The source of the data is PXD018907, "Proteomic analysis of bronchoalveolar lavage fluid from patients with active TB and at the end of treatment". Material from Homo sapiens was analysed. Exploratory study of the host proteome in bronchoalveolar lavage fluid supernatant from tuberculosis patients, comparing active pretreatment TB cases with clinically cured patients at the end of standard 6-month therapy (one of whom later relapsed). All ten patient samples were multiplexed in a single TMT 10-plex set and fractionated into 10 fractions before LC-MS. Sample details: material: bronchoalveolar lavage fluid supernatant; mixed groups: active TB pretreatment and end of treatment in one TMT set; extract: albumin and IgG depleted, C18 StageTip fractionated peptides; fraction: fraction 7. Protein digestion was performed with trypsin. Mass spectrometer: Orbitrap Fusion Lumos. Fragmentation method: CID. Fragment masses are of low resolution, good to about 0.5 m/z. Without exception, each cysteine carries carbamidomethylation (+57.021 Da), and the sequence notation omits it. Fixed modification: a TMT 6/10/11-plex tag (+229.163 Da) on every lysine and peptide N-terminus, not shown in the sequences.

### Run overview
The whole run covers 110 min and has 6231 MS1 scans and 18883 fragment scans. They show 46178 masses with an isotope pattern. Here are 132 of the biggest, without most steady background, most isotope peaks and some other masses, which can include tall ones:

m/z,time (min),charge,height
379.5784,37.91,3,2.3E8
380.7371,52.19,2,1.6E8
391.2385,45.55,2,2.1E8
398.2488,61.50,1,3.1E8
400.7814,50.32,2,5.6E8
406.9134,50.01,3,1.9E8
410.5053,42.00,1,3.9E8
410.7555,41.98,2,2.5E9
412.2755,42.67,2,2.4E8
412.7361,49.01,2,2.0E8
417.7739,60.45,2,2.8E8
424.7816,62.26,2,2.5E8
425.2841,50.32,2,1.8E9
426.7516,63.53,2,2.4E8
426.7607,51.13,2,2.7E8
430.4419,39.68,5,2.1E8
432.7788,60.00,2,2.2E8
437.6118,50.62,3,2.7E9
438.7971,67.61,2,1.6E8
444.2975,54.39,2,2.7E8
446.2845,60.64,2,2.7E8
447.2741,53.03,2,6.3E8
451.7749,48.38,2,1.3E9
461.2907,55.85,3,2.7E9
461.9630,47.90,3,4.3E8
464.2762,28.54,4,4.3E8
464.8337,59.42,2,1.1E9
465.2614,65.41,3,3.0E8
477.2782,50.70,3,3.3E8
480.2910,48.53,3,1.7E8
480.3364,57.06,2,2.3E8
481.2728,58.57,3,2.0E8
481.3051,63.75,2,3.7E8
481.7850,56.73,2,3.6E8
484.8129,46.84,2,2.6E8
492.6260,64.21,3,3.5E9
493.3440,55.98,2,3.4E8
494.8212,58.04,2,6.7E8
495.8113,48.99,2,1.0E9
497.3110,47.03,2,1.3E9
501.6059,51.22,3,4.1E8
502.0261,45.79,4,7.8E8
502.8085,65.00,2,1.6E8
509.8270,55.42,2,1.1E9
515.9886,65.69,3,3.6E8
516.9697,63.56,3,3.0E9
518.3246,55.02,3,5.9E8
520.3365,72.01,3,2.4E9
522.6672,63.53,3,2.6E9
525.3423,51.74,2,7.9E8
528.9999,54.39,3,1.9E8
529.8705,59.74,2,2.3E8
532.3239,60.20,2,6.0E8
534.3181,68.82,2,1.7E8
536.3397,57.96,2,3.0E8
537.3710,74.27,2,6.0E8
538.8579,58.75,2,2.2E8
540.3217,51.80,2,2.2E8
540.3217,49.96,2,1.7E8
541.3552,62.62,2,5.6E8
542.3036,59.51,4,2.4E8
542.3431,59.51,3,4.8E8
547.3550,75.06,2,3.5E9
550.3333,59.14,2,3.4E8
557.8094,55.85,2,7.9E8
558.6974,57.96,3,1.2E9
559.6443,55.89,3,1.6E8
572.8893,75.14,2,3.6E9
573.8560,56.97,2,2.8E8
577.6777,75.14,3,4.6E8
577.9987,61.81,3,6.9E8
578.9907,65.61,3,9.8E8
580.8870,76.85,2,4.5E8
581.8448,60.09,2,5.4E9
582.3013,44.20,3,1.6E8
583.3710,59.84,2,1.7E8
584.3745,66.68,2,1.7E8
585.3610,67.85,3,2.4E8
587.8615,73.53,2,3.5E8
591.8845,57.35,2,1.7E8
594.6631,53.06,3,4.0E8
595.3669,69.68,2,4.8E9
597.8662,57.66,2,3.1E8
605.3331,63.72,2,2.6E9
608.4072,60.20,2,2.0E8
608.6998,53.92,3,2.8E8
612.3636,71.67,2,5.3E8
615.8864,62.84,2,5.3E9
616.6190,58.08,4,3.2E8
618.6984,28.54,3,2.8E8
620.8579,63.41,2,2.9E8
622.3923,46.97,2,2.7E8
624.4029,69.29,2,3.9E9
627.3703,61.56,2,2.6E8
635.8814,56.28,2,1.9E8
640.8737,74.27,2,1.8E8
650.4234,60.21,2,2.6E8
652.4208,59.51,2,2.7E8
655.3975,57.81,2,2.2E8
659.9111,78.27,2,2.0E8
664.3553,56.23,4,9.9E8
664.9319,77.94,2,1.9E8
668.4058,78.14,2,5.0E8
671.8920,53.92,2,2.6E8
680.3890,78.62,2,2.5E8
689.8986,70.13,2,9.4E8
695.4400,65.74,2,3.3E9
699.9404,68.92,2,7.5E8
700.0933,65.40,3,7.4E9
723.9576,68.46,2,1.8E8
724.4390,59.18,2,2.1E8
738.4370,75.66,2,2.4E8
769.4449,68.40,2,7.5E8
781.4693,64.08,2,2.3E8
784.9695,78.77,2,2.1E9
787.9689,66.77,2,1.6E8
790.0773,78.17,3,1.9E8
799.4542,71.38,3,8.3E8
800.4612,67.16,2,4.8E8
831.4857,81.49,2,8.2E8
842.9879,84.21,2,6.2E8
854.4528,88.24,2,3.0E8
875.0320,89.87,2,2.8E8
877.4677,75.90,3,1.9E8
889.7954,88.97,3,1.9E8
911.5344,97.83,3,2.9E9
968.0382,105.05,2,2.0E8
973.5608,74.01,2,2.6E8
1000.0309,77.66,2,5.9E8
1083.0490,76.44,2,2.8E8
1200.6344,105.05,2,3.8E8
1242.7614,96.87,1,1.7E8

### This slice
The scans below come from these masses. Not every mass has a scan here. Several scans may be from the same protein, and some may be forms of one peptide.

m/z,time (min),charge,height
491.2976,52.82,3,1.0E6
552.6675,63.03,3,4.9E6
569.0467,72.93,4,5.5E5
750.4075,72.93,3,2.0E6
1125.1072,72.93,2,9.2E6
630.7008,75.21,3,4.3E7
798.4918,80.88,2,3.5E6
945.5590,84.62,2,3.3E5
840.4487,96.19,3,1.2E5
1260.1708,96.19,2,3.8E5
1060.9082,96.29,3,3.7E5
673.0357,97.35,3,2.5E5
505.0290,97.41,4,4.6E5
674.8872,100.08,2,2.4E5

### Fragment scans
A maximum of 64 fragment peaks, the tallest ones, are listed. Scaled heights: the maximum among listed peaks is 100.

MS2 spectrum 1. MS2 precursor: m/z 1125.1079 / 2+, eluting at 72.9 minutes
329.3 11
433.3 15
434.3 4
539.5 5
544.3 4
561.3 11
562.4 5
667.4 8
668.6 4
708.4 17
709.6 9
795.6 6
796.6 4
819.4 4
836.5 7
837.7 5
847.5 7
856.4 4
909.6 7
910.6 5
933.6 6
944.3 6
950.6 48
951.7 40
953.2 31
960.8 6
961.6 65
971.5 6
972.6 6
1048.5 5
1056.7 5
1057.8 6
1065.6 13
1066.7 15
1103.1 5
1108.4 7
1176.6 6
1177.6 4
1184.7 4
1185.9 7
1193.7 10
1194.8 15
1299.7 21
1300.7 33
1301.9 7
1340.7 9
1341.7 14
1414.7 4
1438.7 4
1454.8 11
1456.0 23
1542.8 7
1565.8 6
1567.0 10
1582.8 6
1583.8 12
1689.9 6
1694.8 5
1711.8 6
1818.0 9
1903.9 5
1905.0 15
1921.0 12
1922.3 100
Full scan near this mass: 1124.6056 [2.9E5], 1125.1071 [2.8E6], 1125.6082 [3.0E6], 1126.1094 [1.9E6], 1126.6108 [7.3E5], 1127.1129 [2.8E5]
Peptide: VPLQQNFQDNQFQGK (99%)
From: Neutrophil gelatinase-associated lipocalin (LCN2, P80188)
Fragment matches: y2 (433.3) | y3 (561.3) | y4 (708.4) | y5 (836.5) | y6 (950.6) | y7 (1065.6) | y8 (1193.7) | y9 (1340.7) | y10 (1454.8) | y11 (1582.8) | y14 (1921.0) | b1 (329.3) | b3 (539.5) | b4 (667.4) | b5 (795.6) | b6 (909.6) | b7 (1056.7) | b8 (1184.7) | b9 (1299.7) | y3-17 (544.3) | y5-17 (819.4) | y6-17 (933.6) | y7-17 (1048.5) | y8-17 (1176.6) | y11-17 (1565.8) | y14-17 (1903.9) | y2 M+1 (434.3) | y3 M+1 (562.4) | b4 M+1 (668.6) | y4 M+1 (709.6) | b5 M+1 (796.6) | b6 M+1 (910.6) | y8-17 M+1 (1177.6)

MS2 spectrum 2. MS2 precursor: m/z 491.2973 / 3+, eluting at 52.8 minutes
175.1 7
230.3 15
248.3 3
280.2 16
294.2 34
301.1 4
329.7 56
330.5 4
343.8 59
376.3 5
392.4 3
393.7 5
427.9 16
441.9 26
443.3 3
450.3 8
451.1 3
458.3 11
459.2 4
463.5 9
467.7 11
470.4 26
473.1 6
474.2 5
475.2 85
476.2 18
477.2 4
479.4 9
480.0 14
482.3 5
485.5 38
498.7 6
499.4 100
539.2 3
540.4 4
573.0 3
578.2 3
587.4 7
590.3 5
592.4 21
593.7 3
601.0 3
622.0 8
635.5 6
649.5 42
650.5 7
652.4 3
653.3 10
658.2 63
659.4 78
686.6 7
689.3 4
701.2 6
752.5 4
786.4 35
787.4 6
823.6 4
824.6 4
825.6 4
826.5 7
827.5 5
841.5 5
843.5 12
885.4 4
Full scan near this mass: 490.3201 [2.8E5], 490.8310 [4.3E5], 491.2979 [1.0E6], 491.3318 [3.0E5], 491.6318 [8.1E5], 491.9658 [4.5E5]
Peptide: KVPVDWNR (99%)
From: Plastin-2 (LCP1, P13796)
Fragment matches: y1 (175.1) | y3 (475.2) | y4 (590.3) | y5 (689.3) | y6 (786.4) | y6^2+ (393.7) | y7 (885.4) | y7^2+ (443.3) | b1 (587.4) | b1^2+ (294.2) | b2 (686.6) | b2^2+ (343.8) | b4^2+ (441.9) | b5^2+ (499.4) | b6^2+ (592.4) | b7^2+ (649.5) | y3-17 (458.3) | precursor-18^3+ (485.5) | y3-17 M+1 (459.2) | y3 M+1 (476.2) | y6 M+1 (787.4)

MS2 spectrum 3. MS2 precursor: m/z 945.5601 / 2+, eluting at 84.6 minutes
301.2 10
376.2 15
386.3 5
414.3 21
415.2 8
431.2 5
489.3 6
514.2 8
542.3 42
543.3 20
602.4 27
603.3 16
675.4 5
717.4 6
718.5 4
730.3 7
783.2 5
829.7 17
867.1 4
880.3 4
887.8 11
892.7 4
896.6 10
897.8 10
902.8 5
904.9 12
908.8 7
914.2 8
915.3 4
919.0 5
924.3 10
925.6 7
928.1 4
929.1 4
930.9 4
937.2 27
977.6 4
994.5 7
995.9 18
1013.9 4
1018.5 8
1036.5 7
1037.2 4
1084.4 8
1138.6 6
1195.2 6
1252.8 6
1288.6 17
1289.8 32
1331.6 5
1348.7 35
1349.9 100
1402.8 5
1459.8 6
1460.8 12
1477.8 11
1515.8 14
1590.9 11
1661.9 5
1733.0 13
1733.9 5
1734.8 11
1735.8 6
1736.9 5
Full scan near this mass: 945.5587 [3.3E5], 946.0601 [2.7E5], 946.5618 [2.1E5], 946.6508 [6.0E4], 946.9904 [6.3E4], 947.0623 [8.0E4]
Peptide: AIQPGSINYDLLK (99%)
From: Plastin-2 (LCP1, P13796)
Fragment matches: y1 (376.2) | y2 (489.3) | y3 (602.4) | y4 (717.4) | y6 (994.5) | y10 (1348.7) | b1 (301.2) | b2 (414.3) | b3 (542.3) | b7 (896.6) | b10 (1288.6) | y6-17 (977.6) | y10-17 (1331.6) | y11-17 (1459.8) | a2 (386.3) | a3 (514.2) | b2 M+1 (415.2) | b3 M+1 (543.3)

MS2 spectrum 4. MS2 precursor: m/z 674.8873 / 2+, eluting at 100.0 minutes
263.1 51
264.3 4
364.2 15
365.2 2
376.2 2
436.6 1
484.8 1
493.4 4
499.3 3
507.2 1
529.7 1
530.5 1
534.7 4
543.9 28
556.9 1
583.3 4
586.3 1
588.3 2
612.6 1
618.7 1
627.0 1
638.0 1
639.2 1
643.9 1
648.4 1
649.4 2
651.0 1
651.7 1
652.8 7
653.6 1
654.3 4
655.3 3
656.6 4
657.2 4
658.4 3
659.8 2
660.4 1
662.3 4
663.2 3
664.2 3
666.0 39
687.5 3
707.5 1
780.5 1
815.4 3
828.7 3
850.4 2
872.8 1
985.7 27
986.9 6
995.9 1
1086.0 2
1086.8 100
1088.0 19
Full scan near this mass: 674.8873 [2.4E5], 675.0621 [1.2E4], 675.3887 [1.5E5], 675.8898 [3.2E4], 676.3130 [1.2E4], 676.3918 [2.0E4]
Peptide: not identified

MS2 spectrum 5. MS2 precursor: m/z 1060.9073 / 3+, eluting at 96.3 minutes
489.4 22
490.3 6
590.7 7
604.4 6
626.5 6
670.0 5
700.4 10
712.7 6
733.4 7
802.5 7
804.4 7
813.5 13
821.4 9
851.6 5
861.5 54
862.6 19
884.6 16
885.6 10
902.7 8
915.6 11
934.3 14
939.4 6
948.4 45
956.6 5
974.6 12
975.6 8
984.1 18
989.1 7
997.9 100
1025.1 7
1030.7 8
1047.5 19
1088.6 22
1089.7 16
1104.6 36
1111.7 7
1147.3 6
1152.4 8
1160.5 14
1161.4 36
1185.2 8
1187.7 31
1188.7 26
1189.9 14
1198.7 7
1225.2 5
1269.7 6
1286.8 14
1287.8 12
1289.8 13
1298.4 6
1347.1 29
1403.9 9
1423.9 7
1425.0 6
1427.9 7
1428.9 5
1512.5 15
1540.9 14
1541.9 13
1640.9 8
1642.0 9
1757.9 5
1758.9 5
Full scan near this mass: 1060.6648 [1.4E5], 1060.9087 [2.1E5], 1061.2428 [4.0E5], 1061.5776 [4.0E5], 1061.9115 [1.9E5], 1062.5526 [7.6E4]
Peptide: ENLNLALNSASAIGCHVVNIGAEDLK (99%)
From: Plastin-2 (LCP1, P13796)
Fragment matches: y2 (489.4) | y3 (604.4) | y4 (733.4) | y5 (804.4) | y6 (861.5) | y7 (974.6) | y8 (1088.6) | y9 (1187.7) | y10 (1286.8) | y11 (1423.9) | y11^2+ (712.7) | y13 (1640.9) | y13^2+ (821.4) | y23^2+ (1298.4) | b4 (700.4) | b5 (813.5) | b6 (884.6) | b8 (1111.7) | b9 (1198.7) | b12 (1427.9) | b13 (1540.9) | b15 (1757.9) | b16^2+ (948.4) | b17^2+ (997.9) | b18^2+ (1047.5) | b20^2+ (1160.5) | b24^2+ (1347.1) | y2 M+1 (490.3) | y6 M+1 (862.6) | b6 M+1 (885.6) | y7 M+1 (975.6) | y8 M+1 (1089.7) | y9 M+1 (1188.7) | y10 M+1 (1287.8) | y11 M+1 (1425.0) | b12 M+1 (1428.9) | b13 M+1 (1541.9) | y13 M+1 (1642.0) | b15 M+1 (1758.9)

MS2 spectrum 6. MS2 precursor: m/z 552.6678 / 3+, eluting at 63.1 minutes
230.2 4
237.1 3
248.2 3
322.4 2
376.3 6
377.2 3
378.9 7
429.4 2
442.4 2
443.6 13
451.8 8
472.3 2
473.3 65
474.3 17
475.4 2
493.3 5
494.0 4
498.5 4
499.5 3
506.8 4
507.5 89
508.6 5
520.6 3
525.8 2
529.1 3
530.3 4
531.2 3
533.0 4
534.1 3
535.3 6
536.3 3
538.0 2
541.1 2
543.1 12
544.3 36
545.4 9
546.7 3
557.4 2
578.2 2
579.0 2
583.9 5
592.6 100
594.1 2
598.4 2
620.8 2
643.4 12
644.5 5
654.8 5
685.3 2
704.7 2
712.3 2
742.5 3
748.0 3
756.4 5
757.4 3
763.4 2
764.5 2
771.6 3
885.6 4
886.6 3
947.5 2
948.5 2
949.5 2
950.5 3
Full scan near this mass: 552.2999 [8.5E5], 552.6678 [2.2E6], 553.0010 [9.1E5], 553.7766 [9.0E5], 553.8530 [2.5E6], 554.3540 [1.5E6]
Peptide: YHLLEQVAPK (99%)
From: Plastin-2 (LCP1, P13796)
Fragment matches: y1 (376.3) | y2 (473.3) | y3 (544.3) | y5 (771.6) | b2 (530.3) | b4 (756.4) | b5 (885.6) | b5^2+ (443.6) | b8^2+ (592.6) | y7^2+ or b6^2+ (507.5) | y4 or b3 (643.4) | y2 M+1 (474.3) | y3 M+1 (545.4) | b4 M+1 (757.4) | b5 M+1 (886.6)

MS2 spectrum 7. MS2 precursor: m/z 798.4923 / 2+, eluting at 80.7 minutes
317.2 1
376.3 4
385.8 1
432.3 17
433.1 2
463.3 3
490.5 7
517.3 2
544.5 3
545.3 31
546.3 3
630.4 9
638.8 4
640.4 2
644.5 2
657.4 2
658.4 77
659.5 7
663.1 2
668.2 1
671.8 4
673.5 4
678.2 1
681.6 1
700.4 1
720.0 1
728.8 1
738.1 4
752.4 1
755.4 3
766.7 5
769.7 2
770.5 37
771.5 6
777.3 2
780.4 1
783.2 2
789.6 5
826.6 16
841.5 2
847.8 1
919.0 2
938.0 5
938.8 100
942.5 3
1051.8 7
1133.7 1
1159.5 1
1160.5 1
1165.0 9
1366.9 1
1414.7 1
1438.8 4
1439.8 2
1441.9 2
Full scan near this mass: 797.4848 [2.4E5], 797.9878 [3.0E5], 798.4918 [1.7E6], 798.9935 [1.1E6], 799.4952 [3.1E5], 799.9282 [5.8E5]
Peptide: SDLIPAPPLSK (99%)
From: Neutrophil gelatinase-associated lipocalin (LCN2, P80188)
Fragment matches: y1 (376.3) | y2 (463.3) | y4 (673.5) | y5 (770.5) | y6 (841.5) | y7 (938.8) | y8 (1051.8) | b2 (432.3) | b3 (545.3) | b4 (658.4) | b5 (755.4) | b6 (826.6) | b9 (1133.7) | a4 (630.4) | precursor-18^2+ (789.6) | b2 M+1 (433.1) | b3 M+1 (546.3) | b4 M+1 (659.5) | y5 M+1 (771.5)

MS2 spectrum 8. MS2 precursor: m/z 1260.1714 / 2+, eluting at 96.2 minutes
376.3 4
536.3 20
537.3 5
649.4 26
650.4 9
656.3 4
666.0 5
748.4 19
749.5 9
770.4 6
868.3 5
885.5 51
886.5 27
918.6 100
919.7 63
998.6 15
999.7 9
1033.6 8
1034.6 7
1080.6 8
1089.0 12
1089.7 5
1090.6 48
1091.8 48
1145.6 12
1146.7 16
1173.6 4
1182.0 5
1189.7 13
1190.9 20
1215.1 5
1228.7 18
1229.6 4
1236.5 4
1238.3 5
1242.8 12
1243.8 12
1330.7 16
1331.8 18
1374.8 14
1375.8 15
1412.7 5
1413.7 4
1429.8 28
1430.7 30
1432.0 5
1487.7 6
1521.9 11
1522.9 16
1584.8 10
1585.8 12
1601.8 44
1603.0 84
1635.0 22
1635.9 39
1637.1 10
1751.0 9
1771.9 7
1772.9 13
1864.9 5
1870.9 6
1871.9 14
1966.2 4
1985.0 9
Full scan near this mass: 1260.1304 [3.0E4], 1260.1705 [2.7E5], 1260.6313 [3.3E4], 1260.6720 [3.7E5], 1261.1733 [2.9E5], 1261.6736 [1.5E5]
Peptide: NPNTNDLFNAVGDGIVLCK (99%)
From: Plastin-2 (LCP1, P13796)
Fragment matches: y1 (376.3) | y2 (536.3) | y3 (649.4) | y4 (748.4) | y6 (918.6) | y7 (1033.6) | y8 (1090.6) | y9 (1189.7) | y11 (1374.8) | y12 (1521.9) | y13 (1635.0) | b4 (656.3) | b5 (770.4) | b6 (885.5) | b7 (998.6) | b8 (1145.6) | b10 (1330.7) | b11 (1429.8) | b13 (1601.8) | b15 (1771.9) | b16 (1870.9) | y10-17 (1243.8) | b11-17 (1412.7) | b13-17 (1584.8) | b17-18 (1966.2) | y3 M+1 (650.4) | y4 M+1 (749.5) | b6 M+1 (886.5) | y6 M+1 (919.7) | b7 M+1 (999.7) | y7 M+1 (1034.6) | y11 M+1 (1375.8) | b11-17 M+1 (1413.7) | b11 M+1 (1430.7)

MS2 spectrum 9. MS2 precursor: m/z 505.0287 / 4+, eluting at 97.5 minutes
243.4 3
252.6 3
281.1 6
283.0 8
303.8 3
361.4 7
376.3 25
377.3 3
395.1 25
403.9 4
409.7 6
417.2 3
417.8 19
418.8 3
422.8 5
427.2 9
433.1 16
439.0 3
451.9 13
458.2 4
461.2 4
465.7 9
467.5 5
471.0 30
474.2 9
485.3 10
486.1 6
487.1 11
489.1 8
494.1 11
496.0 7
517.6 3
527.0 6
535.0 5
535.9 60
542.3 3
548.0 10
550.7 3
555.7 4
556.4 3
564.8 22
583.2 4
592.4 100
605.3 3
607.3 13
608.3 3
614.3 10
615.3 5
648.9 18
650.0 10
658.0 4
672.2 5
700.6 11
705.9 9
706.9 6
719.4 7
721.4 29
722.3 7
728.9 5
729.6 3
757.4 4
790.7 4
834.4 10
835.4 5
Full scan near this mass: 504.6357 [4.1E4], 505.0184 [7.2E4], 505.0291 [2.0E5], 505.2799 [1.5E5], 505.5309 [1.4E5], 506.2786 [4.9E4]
Peptide: YTLNILEEIGGGQK and an aluminium ion in place of three protons (+23.958 Da), position not fixed by the fragments (90%)
From: Plastin-2 (LCP1, P13796)
Fragment matches: y1 (376.3) | y8^2+ (535.9) | y9^2+ (592.4) | y10^2+ (648.9) | y11^2+ (705.9) | b2 (494.1) | b3 (607.3) | b4 (721.4) | b5 (834.4) | b6^2+ (474.2) | b10^2+ (700.6) | b11^2+ (728.9) | b12^2+ (757.4) | y1 M+1 (377.3) | b3 M+1 (608.3) | b4 M+1 (722.3) | b5 M+1 (835.4)

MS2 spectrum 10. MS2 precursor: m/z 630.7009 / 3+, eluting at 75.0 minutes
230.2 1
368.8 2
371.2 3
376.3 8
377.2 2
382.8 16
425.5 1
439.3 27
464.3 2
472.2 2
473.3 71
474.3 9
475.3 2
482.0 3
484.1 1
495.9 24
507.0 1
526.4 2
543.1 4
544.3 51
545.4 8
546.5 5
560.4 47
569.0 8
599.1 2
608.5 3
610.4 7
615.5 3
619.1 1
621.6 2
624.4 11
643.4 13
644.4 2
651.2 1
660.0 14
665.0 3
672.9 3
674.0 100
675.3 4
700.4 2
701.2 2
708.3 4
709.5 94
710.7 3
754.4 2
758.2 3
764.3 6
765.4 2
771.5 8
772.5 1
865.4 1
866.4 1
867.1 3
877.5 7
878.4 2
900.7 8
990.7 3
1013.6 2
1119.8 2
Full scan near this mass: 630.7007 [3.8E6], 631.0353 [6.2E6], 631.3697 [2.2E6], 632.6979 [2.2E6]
Relative to scan 6, this peptide measures about 234.10 Da heavier. Shared peaks include that scan's y1, y2, y3 and y5. Moved by the same mass, divided by the ion's charge: scan 6's b2 to 764.3 (b4 here), b5^2+ to 560.4 (b7^2+ here), b8^2+ to 709.5 (b10^2+ here).
Peptide: AYYHLLEQVAPK (99%)
From: Plastin-2 (LCP1, P13796)
Fragment matches: y1 (376.3) | y2 (473.3) | y3 (544.3) | y4 (643.4) | y5 (771.5) | y7 (1013.6) | b2 (464.3) | b4 (764.3) | b4^2+ (382.8) | b5 (877.5) | b5^2+ (439.3) | b6^2+ (495.9) | b7^2+ (560.4) | b8^2+ (624.4) | b9^2+ (674.0) | b10^2+ (709.5) | y3-18 (526.4) | b9-18^2+ (665.0) | b10-18^2+ (700.4) | y1 M+1 (377.2) | y2 M+1 (474.3) | y3 M+1 (545.4) | y4 M+1 (644.4) | b4 M+1 (765.4) | y5 M+1 (772.5) | b5 M+1 (878.4)

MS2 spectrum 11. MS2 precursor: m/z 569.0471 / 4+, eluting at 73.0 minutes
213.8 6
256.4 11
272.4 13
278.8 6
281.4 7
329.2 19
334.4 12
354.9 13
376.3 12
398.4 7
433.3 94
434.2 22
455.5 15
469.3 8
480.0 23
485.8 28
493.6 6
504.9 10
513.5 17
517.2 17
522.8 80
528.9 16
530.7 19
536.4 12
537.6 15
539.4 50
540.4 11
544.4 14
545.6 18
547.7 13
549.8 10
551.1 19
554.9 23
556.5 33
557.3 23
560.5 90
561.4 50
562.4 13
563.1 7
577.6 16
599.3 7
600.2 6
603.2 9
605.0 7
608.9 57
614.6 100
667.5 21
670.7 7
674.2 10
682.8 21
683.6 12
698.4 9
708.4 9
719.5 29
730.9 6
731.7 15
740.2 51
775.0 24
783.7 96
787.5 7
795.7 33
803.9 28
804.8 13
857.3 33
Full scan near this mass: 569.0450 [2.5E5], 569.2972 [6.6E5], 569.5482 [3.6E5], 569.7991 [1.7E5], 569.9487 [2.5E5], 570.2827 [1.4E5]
Relative to scan 1, this peptide measures about 23.96 Da heavier. Recurring here: that scan's b1, b3, b4, b5, y2, y3 and y4.
Peptide: VPLQQNFQDNQFQGK with an aluminium ion in place of three protons (+23.958 Da); the site is not settled (90%)
From: Neutrophil gelatinase-associated lipocalin (LCN2, P80188)
Fragment matches: y1 (376.3) | y2 (433.3) | y3 (561.4) | y3^2+ (281.4) | y4 (708.4) | y4^2+ (354.9) | y7^2+ (545.6) | y9^2+ (682.8) | y10^2+ (740.2) | y11^2+ (803.9) | b1 (329.2) | b2^2+ (213.8) | b3 (539.4) | b4 (667.5) | b5 (795.7) | b7^2+ (528.9) | b10^2+ (719.5) | b11^2+ (783.7) | b12^2+ (857.3) | y3-17 (544.4) | y10-18^2+ (730.9) | y2 M+1 (434.2) | b3 M+1 (540.4) | y3 M+1 (562.4)

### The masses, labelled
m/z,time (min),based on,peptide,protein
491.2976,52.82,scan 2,KVPVDWNR,LCP1
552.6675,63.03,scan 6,YHLLEQVAPK,LCP1
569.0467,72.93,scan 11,"VPLQQNFQDNQFQGK, carrying an aluminium ion in place of three protons (+23.958 Da) at an undetermined site",LCN2
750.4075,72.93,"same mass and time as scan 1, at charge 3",VPLQQNFQDNQFQGK,LCN2
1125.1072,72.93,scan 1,VPLQQNFQDNQFQGK,LCN2
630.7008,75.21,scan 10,AYYHLLEQVAPK,LCP1
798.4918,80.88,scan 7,SDLIPAPPLSK,LCN2
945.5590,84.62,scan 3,AIQPGSINYDLLK,LCP1
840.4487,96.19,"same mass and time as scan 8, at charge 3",NPNTNDLFNAVGDGIVLCK,LCP1
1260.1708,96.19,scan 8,NPNTNDLFNAVGDGIVLCK,LCP1
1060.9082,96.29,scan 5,ENLNLALNSASAIGCHVVNIGAEDLK,LCP1
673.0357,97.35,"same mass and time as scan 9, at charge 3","YTLNILEEIGGGQK and an aluminium ion in place of three protons (+23.958 Da), position not fixed by the fragments",LCP1
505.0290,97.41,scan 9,"YTLNILEEIGGGQK, carrying an aluminium ion in place of three protons (+23.958 Da) at an undetermined site",LCP1
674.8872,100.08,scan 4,unknown,-

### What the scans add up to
- Scans 1, 7 and 11: 2 peptides of Neutrophil gelatinase-associated lipocalin (LCN2, P80188). These scans cover residues 25-50 of its 198 residues.
- Scans 2, 3, 5, 6, 8, 9 and 10: 7 peptides of Plastin-2 (LCP1, P13796). These scans cover residues 147-165, 192-217, 298-309, 434-441, 502-515 and 558-570 of its 627 residues.